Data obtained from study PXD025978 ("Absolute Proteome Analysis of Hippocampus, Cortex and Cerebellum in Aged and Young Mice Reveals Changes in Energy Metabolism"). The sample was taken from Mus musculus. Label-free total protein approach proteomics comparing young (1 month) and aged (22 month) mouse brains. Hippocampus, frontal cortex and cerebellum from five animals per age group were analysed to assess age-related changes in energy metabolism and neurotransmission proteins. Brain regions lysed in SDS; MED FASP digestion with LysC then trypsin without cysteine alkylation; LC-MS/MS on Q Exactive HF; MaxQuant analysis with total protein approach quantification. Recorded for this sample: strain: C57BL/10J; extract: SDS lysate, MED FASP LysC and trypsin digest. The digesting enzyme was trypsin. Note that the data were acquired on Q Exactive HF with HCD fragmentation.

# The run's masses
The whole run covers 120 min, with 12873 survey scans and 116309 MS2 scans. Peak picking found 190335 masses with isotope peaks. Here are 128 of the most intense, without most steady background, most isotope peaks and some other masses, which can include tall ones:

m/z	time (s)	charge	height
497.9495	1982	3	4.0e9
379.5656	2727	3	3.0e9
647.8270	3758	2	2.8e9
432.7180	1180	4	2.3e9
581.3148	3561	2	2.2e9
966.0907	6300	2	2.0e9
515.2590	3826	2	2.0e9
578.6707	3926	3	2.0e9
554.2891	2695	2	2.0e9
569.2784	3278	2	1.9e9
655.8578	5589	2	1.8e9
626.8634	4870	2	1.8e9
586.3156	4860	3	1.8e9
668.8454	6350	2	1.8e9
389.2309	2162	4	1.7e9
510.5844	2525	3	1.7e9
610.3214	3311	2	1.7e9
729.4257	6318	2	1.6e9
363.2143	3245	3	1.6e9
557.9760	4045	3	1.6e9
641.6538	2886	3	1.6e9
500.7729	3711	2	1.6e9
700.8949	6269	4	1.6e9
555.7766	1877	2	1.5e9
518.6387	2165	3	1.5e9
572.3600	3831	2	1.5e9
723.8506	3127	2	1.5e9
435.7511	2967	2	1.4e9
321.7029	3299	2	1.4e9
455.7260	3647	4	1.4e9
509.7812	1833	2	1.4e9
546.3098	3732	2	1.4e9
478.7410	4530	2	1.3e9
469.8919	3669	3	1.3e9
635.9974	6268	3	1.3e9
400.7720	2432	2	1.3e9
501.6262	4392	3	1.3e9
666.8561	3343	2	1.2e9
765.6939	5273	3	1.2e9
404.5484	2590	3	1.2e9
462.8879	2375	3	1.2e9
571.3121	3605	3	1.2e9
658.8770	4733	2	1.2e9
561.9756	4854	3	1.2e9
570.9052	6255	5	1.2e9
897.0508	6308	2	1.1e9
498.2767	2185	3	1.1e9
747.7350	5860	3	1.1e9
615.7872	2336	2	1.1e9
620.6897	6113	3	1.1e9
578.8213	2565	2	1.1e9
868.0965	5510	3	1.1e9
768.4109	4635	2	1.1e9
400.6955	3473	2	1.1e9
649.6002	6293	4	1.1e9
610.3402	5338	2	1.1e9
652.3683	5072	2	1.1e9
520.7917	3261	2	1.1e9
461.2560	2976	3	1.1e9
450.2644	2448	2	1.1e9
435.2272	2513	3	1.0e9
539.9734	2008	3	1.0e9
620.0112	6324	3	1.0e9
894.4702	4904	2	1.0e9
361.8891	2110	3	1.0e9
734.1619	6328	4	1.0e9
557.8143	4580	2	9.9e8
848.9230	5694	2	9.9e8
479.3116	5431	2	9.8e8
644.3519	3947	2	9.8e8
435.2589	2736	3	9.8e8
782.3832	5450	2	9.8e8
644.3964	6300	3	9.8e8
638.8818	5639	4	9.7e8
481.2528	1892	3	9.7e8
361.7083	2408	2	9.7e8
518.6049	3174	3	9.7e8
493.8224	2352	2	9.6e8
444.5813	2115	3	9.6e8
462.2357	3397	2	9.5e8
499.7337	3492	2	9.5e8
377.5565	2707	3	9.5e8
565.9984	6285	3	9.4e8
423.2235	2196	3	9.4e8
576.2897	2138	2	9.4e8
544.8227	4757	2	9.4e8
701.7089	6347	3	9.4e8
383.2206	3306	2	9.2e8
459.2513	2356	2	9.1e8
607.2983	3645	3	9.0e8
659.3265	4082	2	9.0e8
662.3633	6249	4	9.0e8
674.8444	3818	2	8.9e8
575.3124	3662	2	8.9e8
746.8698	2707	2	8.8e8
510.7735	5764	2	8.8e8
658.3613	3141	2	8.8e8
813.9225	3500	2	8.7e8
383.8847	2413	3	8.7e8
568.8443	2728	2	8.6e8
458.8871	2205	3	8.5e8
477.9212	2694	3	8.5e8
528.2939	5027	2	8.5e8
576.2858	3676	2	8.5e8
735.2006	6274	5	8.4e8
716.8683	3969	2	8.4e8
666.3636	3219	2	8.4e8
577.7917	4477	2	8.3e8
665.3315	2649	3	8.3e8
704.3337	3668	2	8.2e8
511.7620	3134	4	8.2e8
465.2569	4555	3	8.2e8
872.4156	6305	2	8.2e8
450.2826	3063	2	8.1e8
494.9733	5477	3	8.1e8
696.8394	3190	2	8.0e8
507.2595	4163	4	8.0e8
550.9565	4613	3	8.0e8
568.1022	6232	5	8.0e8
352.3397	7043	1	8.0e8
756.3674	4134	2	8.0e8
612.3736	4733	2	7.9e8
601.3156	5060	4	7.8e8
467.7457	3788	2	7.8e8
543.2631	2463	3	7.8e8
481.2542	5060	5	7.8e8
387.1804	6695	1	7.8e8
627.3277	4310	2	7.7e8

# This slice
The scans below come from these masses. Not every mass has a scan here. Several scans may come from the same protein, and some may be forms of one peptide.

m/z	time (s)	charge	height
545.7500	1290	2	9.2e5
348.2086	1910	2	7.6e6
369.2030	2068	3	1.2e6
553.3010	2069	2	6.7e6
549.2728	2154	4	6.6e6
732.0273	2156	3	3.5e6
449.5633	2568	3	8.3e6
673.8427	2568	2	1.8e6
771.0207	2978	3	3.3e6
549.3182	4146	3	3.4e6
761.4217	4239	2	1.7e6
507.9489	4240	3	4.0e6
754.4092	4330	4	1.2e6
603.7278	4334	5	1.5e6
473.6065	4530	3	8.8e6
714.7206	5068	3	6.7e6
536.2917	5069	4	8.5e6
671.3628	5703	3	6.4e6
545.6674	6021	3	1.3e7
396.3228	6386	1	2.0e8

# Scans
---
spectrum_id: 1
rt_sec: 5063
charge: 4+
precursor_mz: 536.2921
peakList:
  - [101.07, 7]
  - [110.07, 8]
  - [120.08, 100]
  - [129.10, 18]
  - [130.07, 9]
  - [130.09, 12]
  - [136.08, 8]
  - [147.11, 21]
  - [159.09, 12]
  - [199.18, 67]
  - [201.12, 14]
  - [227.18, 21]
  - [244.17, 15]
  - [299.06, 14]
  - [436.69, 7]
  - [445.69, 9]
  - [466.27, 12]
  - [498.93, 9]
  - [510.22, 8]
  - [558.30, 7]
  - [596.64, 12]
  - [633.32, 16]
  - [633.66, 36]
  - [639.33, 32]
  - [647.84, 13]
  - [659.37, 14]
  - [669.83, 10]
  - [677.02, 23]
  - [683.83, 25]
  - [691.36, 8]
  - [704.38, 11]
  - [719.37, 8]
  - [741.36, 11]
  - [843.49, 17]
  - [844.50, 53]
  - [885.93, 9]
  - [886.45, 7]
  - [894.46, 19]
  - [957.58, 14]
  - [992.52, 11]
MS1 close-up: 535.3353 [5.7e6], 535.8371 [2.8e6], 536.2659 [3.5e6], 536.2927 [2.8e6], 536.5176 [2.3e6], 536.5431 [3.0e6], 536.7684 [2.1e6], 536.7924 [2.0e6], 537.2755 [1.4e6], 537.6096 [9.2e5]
Peaks accounted for: 147.11 (y_1 +K), 719.37 (y_6), 466.27 (y_8++ +LV), 558.30 (y_14+++), 894.46 (y_15++ +D), 596.64 (y_15+++), 639.33 (y_16+++ +Q), 677.02 (y_17+++ +L), 227.18 (b_2 +IL), 129.10 (y_1-H2O), 130.09 (y_1-NH3), 201.12 (y_2-NH3), 199.18 (a_2), 101.07 (Q immonium)
Best match: ILQDIDRELDLVERESAK, 90%

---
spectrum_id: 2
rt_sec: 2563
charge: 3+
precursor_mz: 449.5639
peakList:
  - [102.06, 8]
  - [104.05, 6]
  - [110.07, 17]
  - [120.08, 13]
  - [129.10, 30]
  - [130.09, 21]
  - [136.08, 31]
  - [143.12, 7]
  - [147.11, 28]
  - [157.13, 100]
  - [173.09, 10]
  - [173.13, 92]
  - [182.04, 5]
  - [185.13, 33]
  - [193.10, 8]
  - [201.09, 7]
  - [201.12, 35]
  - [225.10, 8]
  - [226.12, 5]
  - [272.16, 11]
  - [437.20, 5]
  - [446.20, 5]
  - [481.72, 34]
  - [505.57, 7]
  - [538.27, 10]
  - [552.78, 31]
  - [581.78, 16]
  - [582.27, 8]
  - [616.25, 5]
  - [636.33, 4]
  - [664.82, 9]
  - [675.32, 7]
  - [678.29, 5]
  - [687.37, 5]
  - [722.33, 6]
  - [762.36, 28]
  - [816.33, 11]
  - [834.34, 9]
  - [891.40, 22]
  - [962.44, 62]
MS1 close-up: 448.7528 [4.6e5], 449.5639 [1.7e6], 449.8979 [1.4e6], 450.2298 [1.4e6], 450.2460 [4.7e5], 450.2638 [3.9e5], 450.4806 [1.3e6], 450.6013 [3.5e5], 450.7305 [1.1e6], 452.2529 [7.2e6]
Peaks accounted for: 147.11 (y_1 +K), 762.36 (y_6), 891.40 (y_7 +E), 446.20 (y_7++), 962.44 (y_8 +A), 481.72 (y_8++), 129.10 (b_2++ +KK), 130.09 (y_1-NH3), 437.20 (y_7-H2O++), 102.06 (E immonium)
Best match: KKQAELDEEEK, 90%

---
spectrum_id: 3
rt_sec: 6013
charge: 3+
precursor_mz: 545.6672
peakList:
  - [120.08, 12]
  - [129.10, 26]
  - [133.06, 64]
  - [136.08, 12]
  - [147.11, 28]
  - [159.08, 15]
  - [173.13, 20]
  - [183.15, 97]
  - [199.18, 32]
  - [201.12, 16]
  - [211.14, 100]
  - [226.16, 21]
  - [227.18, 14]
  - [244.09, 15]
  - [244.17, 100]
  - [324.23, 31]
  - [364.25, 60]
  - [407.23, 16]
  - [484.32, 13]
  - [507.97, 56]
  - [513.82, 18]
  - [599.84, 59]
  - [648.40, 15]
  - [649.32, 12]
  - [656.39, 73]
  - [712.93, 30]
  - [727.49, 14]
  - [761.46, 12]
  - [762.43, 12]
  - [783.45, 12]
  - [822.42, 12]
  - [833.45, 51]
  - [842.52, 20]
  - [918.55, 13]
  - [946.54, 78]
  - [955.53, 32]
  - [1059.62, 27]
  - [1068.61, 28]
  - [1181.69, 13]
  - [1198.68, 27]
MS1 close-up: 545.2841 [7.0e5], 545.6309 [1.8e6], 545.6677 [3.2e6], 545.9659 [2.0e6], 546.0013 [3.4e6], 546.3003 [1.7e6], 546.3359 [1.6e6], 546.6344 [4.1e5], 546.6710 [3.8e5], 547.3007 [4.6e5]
Peaks accounted for: 147.11 (y_1 +K), 244.17 (y_2 +P), 727.49 (y_6), 364.25 (y_6++), 513.82 (y_9++ +AID), 1198.68 (y_11 +GD), 599.84 (y_11++), 656.39 (y_12++ +I), 712.93 (y_13++ +L), 761.46 (y_14++ +P), 507.97 (y_14+++), 211.14 (b_2 +LP), 324.23 (b_3 +L), 129.10 (y_1-H2O), 226.16 (y_2-H2O), 183.15 (a_2), 199.18 (int(LI-CO)), 227.18 (int(LI)), 244.09 (int(GDA)), 484.32 (int(LRTI))
Best match: LPLIGDAIDLRTIPK, 99%

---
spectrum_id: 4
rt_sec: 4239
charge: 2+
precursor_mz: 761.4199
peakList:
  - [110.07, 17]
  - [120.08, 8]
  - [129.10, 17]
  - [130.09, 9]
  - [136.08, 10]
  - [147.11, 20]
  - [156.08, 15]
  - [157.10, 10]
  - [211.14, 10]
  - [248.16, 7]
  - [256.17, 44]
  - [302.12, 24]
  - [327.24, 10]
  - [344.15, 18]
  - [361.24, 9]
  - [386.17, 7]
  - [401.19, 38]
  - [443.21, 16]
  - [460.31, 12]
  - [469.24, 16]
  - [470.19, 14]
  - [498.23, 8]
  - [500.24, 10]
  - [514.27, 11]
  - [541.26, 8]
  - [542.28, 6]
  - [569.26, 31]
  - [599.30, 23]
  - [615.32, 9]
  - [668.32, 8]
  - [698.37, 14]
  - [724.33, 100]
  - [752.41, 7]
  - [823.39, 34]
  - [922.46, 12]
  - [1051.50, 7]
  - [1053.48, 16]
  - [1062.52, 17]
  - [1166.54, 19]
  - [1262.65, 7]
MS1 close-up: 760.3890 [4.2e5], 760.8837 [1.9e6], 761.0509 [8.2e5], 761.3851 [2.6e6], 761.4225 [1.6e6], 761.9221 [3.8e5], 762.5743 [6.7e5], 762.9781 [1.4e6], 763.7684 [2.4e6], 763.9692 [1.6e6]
Peaks accounted for: 147.11 (y_1 +K), 460.31 (y_4 +LSI), 1062.52 (b_10), 1262.65 (b_12 +LS), 129.10 (y_1-H2O), 130.09 (y_1-NH3), 498.23 (b_5-NH3), 752.41 (prec-H2O++), 136.08 (Y immonium)
Best match: SRPSSVYGLDLSIK, 60%

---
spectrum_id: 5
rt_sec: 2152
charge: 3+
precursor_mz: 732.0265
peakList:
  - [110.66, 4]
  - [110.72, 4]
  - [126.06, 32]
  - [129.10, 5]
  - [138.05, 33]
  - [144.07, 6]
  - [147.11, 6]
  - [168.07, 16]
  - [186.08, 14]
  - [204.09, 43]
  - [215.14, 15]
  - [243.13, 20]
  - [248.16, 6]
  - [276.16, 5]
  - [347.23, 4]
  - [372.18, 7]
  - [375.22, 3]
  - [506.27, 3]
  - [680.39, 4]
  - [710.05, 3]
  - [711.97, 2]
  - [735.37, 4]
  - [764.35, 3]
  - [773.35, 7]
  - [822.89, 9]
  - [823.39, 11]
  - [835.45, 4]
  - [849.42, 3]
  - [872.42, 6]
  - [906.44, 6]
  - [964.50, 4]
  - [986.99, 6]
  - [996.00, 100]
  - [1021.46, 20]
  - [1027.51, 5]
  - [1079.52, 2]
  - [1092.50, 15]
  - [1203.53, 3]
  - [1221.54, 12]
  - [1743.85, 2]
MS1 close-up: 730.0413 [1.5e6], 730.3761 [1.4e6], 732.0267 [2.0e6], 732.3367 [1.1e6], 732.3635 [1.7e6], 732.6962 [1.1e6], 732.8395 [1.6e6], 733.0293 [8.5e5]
Peaks accounted for: 147.11 (y_1 +K), 248.16 (y_2 +T), 347.23 (y_3 +V), 835.45 (y_8), 964.50 (y_9 +E), 1079.52 (y_10 +D), 680.39 (b_6), 1027.51 (b_9 +TMD), 773.35 (b_14++), 822.89 (b_15++ +V), 1743.85 (b_16 +V), 872.42 (b_16++), 129.10 (y_1-H2O), 215.14 (y_4-NH3++), 764.35 (b_14-H2O++), 138.05 (ox HexNAc fragment), 144.07 (ox HexNAc fragment), 168.07 (ox HexNAc-2H2O), 186.08 (ox HexNAc-H2O), 204.09 (ox HexNAc), 996.00 (Y0++), 823.39 (b_15++ isotope)
Best match: SHRTVVTMDESTSNVVTK + O-linked sugar of composition HexNAc1 (+203.079 Da) (site open), 90%

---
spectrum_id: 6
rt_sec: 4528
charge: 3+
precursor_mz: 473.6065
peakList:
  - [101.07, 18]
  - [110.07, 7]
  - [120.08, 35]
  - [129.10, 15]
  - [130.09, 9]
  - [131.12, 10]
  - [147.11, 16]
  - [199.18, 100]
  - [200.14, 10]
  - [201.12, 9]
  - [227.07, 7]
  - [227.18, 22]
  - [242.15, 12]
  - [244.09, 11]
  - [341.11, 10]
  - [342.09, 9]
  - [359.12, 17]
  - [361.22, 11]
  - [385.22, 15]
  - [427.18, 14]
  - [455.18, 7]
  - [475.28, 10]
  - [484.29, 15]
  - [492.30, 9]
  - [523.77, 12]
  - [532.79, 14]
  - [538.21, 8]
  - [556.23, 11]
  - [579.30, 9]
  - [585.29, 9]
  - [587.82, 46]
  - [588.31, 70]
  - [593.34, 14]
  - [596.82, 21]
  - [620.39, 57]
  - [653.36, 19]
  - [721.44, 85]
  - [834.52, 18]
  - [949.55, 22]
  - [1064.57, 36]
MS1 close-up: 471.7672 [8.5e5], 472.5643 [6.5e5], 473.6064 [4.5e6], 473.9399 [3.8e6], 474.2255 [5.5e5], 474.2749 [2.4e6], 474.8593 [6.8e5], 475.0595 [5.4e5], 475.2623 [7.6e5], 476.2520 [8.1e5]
Peaks accounted for: 147.11 (y_1 +K), 620.39 (y_5), 721.44 (y_6 +T), 361.22 (y_6++), 834.52 (y_7 +I), 949.55 (y_8 +D), 475.28 (y_8++), 1064.57 (y_9 +D), 532.79 (y_9++), 596.82 (y_10++ +Q), 653.36 (y_11++ +L), 227.18 (b_2 +LL), 585.29 (b_5 +QDD), 129.10 (y_1-H2O), 130.09 (y_1-NH3), 200.14 (y_3-NH3++), 587.82 (y_10-H2O++), 588.31 (y_10-NH3++), 199.18 (a_2), 242.15 (int(LQ)), 244.09 (int(QD)), 359.12 (int(QDD)), 101.07 (Q immonium), 120.08 (F immonium)
Best match: LLQDDITFGLRK, 99%

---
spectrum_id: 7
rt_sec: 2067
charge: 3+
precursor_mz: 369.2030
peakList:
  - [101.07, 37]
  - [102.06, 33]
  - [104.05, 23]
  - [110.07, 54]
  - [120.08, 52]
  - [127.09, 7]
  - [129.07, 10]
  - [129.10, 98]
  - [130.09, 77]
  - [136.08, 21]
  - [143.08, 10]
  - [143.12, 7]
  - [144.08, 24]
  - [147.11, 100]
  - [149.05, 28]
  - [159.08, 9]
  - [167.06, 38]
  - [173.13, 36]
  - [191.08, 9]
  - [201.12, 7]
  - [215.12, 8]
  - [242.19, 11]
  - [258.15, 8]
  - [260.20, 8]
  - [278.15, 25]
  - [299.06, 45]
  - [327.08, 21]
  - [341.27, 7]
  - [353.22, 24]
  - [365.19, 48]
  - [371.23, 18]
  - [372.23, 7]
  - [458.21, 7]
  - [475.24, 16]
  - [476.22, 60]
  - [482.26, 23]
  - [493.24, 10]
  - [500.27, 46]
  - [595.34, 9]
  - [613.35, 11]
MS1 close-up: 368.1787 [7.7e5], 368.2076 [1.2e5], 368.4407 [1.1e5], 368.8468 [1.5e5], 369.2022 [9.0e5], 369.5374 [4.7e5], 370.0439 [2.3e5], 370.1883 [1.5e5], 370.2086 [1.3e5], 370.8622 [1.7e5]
Peaks accounted for: 147.11 (y_1 +K), 278.15 (y_2 +M), 365.19 (y_3 +S), 493.24 (y_4 +Q), 242.19 (b_2 +KL), 371.23 (b_3 +E), 500.27 (b_4 +E), 613.35 (b_5 +L), 129.10 (y_1-H2O), 130.09 (y_1-NH3), 475.24 (y_4-H2O), 476.22 (y_4-NH3), 353.22 (b_3-H2O), 482.26 (b_4-H2O), 101.07 (Q immonium), 102.06 (E immonium), 104.05 (M immonium)
Best match: KLEELQSMK, 99%

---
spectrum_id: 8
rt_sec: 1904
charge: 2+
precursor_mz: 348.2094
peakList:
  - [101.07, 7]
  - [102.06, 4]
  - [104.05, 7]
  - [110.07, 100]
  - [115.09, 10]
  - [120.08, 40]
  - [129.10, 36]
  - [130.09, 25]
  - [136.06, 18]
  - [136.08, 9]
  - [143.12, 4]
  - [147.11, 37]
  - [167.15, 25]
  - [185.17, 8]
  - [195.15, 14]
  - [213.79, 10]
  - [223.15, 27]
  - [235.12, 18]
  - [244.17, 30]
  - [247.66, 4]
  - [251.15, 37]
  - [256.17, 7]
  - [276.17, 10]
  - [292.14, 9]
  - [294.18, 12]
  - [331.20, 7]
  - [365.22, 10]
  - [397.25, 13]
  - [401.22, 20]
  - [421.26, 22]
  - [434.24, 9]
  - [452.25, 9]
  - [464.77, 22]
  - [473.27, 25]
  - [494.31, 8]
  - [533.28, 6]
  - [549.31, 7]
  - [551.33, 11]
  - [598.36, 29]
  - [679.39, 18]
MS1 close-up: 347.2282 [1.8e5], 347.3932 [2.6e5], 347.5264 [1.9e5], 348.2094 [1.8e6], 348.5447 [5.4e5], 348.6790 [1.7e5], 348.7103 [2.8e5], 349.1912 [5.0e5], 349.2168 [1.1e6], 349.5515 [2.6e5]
Peaks accounted for: 147.11 (y_1 +K), 244.17 (y_2 +P), 331.20 (y_3 +S), 294.18 (b_3 +VPP), 365.22 (b_4 +A), 452.25 (b_5 +S), 129.10 (y_1-H2O), 130.09 (y_1-NH3), 276.17 (b_3-H2O), 434.24 (b_5-H2O)
Best match: VPPASPK, 60%; or PVPASPK, 35%

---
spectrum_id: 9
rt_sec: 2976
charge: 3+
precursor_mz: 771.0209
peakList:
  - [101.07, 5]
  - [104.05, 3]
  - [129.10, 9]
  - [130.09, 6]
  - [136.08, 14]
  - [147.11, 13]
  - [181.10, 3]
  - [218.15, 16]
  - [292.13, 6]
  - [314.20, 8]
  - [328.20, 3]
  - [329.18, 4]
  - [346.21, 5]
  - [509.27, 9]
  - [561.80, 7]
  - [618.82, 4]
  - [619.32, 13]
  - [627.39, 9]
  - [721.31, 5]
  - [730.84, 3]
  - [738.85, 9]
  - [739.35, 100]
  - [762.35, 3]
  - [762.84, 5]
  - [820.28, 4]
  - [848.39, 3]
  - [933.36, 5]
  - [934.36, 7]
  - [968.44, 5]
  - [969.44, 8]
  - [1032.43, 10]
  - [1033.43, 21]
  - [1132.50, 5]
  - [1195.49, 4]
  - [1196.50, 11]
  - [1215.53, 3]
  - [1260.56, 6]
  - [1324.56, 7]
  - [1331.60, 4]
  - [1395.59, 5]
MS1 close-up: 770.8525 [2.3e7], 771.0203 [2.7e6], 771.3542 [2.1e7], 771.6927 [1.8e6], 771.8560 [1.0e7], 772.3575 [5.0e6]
Peaks accounted for: 147.11 (y_1 +K), 627.39 (y_5), 314.20 (y_5++), 848.39 (b_7), 129.10 (y_1-H2O), 130.09 (y_1-NH3), 101.07 (Q immonium), 104.05 (M immonium), 136.08 (Y immonium)
Best match: VRGQYDEMGESMADDPRNLK, 60%

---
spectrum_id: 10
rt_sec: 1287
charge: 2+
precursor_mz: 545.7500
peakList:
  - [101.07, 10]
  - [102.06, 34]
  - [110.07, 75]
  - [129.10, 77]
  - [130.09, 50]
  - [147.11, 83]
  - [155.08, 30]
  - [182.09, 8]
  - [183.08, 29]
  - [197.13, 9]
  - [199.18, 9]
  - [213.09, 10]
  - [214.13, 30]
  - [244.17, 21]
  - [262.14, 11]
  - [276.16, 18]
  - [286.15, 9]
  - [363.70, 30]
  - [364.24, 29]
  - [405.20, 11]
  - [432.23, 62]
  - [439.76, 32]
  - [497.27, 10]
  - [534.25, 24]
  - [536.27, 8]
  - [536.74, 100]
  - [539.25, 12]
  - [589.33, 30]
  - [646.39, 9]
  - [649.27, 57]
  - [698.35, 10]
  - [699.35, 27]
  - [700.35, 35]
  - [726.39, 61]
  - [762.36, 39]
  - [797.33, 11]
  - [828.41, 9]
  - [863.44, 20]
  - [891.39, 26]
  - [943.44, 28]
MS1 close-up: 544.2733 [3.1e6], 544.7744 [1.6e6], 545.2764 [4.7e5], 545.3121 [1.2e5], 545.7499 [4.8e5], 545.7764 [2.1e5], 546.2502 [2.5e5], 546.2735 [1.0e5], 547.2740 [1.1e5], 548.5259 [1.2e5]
Compared with scan 2, this peptide measures about 256.18 Da lighter. Shared peaks include that scan's y_1, y_6 and y_7.
Peaks accounted for: 147.11 (y_1 +K), 276.16 (y_2 +E), 405.20 (y_3 +E), 534.25 (y_4 +E), 649.27 (y_5 +D), 762.36 (y_6 +L), 891.39 (y_7 +E), 129.10 (y_1-H2O), 130.09 (y_1-NH3), 182.09 (b_2-H2O), 183.08 (b_2-NH3), 539.25 (b_5-H2O), 797.33 (b_7-H2O), 101.07 (a_1), 536.74 (prec-H2O++), 102.06 (E immonium)
Best match: QAELDEEEK, 99%

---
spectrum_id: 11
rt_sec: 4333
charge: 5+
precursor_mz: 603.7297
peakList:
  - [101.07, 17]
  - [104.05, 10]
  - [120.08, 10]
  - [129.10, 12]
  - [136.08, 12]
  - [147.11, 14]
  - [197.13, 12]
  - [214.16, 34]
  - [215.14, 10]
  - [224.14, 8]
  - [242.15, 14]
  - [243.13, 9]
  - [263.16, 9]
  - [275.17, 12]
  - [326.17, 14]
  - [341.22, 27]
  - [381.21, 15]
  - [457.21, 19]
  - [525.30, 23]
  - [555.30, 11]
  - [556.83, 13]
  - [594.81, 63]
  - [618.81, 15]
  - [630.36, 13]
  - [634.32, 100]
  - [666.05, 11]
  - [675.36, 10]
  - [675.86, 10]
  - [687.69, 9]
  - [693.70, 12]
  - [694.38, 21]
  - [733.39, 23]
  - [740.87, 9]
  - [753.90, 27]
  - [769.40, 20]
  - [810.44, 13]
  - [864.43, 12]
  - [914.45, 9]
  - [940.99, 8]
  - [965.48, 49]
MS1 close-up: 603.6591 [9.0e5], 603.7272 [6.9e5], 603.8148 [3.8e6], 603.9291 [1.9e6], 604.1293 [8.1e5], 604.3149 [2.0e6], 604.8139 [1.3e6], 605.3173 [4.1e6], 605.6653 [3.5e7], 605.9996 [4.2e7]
Peaks accounted for: 147.11 (y_1 +K), 341.22 (y_3 +PP), 525.30 (y_5 +PS), 263.16 (y_5++), 940.99 (b_17++), 693.70 (b_19+++ +PT), 769.40 (b_21+++ +VQ), 129.10 (y_1-H2O), 101.07 (Q immonium), 136.08 (Y immonium)
Best match: RPTPLEIGYSSSHLRADPTVQLAPSPPK, 90%

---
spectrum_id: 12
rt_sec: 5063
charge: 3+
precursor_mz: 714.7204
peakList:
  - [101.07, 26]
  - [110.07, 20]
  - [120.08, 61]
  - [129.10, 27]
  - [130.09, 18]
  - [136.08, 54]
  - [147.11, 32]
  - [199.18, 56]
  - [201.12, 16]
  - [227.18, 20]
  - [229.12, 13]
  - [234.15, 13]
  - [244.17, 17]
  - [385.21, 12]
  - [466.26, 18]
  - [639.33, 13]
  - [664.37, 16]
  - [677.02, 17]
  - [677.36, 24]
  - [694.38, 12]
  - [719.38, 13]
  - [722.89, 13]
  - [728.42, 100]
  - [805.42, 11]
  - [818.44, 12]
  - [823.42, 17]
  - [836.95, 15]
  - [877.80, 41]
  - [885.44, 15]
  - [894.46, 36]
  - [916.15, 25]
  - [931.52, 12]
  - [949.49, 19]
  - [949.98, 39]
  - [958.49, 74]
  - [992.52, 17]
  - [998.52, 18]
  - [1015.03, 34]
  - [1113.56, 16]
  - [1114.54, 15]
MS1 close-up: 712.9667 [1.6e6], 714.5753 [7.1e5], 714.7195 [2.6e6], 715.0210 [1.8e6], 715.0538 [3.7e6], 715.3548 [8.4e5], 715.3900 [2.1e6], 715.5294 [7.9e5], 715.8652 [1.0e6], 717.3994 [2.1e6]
Same neutral mass as scan 1, in a different charge state and at about the same time. Shared peaks include scan 1's b_2, y_1, y_8++, y_15++, y_16+++ and y_17+++.
Peaks accounted for: 147.11 (y_1 +K), 818.44 (y_7), 931.52 (y_8 +L), 466.26 (y_8++), 722.89 (y_12++), 836.95 (y_14++ +ID), 894.46 (y_15++ +D), 958.49 (y_16++ +Q), 639.33 (y_16+++), 1015.03 (y_17++ +L), 677.02 (y_17+++), 227.18 (b_2 +IL), 998.52 (b_17++), 129.10 (y_1-H2O), 130.09 (y_1-NH3), 201.12 (y_2-NH3), 949.49 (y_16-H2O++), 949.98 (y_16-NH3++), 199.18 (a_2), 229.12 (int(DI)), 101.07 (Q immonium), 677.36 (y_17+++ isotope)
Best match: ILQDIDRELDLVERESAK, 90%

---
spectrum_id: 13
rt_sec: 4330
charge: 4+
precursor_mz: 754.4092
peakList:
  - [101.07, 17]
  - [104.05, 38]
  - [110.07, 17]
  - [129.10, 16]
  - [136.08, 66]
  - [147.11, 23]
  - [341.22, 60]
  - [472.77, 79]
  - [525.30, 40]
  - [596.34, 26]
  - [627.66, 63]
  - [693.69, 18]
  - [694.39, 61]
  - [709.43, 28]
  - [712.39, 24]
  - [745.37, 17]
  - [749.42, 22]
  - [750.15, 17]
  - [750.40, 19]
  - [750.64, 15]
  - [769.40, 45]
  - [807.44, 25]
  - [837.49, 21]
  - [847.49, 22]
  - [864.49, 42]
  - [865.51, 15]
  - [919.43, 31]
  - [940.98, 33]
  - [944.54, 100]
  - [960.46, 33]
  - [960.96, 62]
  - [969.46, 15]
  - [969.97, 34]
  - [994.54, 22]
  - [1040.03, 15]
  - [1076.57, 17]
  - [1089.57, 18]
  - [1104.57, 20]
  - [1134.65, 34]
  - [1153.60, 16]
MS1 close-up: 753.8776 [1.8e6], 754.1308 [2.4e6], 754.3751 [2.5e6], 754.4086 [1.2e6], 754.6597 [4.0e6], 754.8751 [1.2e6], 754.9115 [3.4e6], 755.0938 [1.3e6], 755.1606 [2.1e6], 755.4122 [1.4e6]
Same neutral mass as scan 11, in a different charge state and at about the same time. Recurring here: scan 11's b_17++, b_19+++, b_21+++, y_1, y_3 and y_5.
Peaks accounted for: 147.11 (y_1 +K), 341.22 (y_3 +PP), 525.30 (y_5 +PS), 596.34 (y_6 +A), 709.43 (y_7 +L), 837.49 (y_8 +Q), 1134.65 (y_11 +PTV), 994.54 (y_19++), 1104.57 (y_21++ +GY), 694.39 (b_6), 864.49 (b_8 +IG), 940.98 (b_17++), 627.66 (b_17+++), 1040.03 (b_19++ +PT), 693.69 (b_19+++), 1089.57 (b_20++ +V), 1153.60 (b_21++ +Q), 769.40 (b_21+++), 129.10 (y_1-H2O), 750.15 (prec-NH3++++), 101.07 (Q immonium), 110.07 (H immonium), 136.08 (Y immonium), 750.40 (prec-NH3++++ isotope)
Best match: RPTPLEIGYSSSHLRADPTVQLAPSPPK, 90%

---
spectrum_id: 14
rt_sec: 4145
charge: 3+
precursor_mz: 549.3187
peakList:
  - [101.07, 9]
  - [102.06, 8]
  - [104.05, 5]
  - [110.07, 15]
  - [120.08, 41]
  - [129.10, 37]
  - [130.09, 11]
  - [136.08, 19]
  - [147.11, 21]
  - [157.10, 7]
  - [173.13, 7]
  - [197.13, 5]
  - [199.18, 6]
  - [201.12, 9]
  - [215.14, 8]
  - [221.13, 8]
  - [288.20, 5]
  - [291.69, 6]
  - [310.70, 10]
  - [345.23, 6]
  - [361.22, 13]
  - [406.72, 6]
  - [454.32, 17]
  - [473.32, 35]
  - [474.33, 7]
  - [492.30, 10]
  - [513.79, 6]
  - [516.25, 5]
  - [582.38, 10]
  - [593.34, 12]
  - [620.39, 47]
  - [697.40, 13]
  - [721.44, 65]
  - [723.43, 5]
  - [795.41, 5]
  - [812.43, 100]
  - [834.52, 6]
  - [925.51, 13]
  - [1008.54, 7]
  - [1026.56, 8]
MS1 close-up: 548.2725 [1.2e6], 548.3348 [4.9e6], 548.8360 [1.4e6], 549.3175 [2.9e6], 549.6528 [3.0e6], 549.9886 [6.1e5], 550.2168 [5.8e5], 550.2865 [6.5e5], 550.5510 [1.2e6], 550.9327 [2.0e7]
Compared with scan 6, this peptide measures about 227.14 Da heavier. Recurring here: that scan's y_1, y_5, y_6, y_6++ and y_7. Moved by the same mass: that scan's b_2 to 454.32 (b_4 here), b_5 to 812.43 (b_7 here).
Peaks accounted for: 147.11 (y_1 +K), 473.32 (y_4 +GLR), 620.39 (y_5 +F), 310.70 (y_5++), 721.44 (y_6 +T), 361.22 (y_6++), 834.52 (y_7 +I), 454.32 (b_4), 582.38 (b_5 +Q), 291.69 (b_5++), 697.40 (b_6 +D), 812.43 (b_7 +D), 406.72 (b_7++), 925.51 (b_8 +I), 1026.56 (b_9 +T), 513.79 (b_9++), 129.10 (y_1-H2O), 130.09 (y_1-NH3), 795.41 (b_7-NH3), 1008.54 (b_9-H2O), 197.13 (int(IT-H2O)), 215.14 (int(IT)), 101.07 (Q immonium), 120.08 (F immonium)
Best match: ARLLQDDITFGLRK, 99%

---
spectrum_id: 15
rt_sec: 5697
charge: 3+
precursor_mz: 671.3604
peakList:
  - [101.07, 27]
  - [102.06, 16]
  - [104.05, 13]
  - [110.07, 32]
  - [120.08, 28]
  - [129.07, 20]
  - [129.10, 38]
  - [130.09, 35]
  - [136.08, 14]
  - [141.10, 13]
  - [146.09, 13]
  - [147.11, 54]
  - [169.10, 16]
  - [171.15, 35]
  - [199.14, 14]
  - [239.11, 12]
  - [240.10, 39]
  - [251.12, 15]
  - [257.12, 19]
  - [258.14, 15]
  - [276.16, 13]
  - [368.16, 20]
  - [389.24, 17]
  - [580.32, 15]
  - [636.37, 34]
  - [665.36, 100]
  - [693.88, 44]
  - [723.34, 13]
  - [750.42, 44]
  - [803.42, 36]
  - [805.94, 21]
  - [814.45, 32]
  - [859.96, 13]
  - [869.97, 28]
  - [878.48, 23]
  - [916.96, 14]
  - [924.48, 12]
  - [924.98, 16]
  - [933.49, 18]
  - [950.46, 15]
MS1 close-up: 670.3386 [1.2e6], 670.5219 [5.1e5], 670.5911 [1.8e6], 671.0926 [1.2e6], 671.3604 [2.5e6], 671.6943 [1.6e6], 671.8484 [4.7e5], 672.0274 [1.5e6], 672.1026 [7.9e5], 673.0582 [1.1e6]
Peaks accounted for: 147.11 (y_1 +K), 276.16 (y_2 +E), 389.24 (y_3 +L), 636.37 (y_10++), 693.88 (y_11++ +D), 750.42 (y_12++ +L), 814.45 (y_13++ +Q), 878.48 (y_14++ +Q), 257.12 (b_2 +QQ), 933.49 (b_15++), 129.10 (y_1-H2O), 130.09 (y_1-NH3), 258.14 (y_2-H2O), 805.94 (y_13-NH3++), 869.97 (y_14-NH3++), 239.11 (b_2-H2O), 240.10 (b_2-NH3), 368.16 (b_3-NH3), 723.34 (b_6-H2O), 803.42 (b_13-H2O++), 859.96 (b_14-H2O++), 924.48 (b_15-H2O++), 101.07 (a_1), 665.36 (prec-H2O+++), 102.06 (E immonium), 924.98 (b_15-H2O++ isotope)
Best match: QQQQLDLERELLELEK, 99%

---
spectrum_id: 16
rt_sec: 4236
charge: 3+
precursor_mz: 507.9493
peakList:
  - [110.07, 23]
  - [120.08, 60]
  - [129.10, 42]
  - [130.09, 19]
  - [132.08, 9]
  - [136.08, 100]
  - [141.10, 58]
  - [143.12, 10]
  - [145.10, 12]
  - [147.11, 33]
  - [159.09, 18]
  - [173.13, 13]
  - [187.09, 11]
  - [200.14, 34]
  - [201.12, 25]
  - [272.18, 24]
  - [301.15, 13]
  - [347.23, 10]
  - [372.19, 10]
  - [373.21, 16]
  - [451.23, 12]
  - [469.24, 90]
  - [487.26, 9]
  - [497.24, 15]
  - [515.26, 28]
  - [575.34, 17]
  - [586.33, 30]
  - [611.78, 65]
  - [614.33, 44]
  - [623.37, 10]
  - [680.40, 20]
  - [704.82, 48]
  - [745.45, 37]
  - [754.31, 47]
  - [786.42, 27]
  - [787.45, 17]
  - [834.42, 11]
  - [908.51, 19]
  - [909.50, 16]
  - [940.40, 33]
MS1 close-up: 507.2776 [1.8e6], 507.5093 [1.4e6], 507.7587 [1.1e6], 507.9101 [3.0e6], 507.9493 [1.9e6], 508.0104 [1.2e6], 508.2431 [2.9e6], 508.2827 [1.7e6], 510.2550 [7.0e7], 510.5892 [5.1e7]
Peaks accounted for: 147.11 (y_1 +K), 347.23 (y_3 +SI), 575.34 (y_5 +DL), 745.45 (y_7 +GL), 908.51 (y_8 +Y), 515.26 (b_5), 614.33 (b_6 +V), 834.42 (b_8 +YG), 129.10 (y_1-H2O), 130.09 (y_1-NH3), 497.24 (b_5-H2O), 487.26 (a_5), 586.33 (a_6), 136.08 (Y immonium)
Best match: SRPSSVYGLDLSIK, 99%

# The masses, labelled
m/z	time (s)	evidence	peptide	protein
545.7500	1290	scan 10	QAELDEEEK	Pclo (or a close relative)
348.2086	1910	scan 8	VPPASPK (uncertain)	Pclo, if the peptide is right
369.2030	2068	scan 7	KLEELQSMK	Pclo
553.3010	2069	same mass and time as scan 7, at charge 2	KLEELQSMK	Pclo
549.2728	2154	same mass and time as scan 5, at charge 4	SHRTVVTMDESTSNVVTK and O-linked sugar of composition HexNAc1 (+203.079 Da), position not fixed by the fragments	Pclo
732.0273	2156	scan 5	SHRTVVTMDESTSNVVTK, carrying O-linked sugar of composition HexNAc1 (+203.079 Da) at an undetermined site	Pclo
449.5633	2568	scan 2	KKQAELDEEEK	Pclo (or a close relative)
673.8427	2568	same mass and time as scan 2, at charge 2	KKQAELDEEEK	Pclo (or a close relative)
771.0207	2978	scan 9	VRGQYDEMGESMADDPRNLK (uncertain)	Pclo, if the peptide is right
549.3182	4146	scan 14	ARLLQDDITFGLRK	Pclo
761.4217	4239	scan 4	SRPSSVYGLDLSIK (uncertain)	Pclo, if the peptide is right
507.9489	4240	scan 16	SRPSSVYGLDLSIK	Pclo
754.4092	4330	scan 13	RPTPLEIGYSSSHLRADPTVQLAPSPPK	Pclo
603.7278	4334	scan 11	RPTPLEIGYSSSHLRADPTVQLAPSPPK	Pclo
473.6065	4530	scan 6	LLQDDITFGLRK	Pclo
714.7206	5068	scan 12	ILQDIDRELDLVERESAK	Pclo
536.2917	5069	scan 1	ILQDIDRELDLVERESAK	Pclo
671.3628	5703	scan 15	QQQQLDLERELLELEK	Pclo
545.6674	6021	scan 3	LPLIGDAIDLRTIPK	Pclo
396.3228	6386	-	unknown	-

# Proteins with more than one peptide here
- Scans 1, 2, 3, 5, 6, 7, 10, 11, 12, 13, 14, 15 and 16: 11 peptides of Protein piccolo (Pclo, Q9QYX7). These scans cover residues 2649-2663, 2833-2850, 3139-3154, 3185-3193, 3521-3548, 3690-3707, 3710-3720, 4162-4175 and 4221-4234 of its 5068 residues. 2 of the peptides could also come from a close relative. Scans 4, 8 and 9 may belong here too.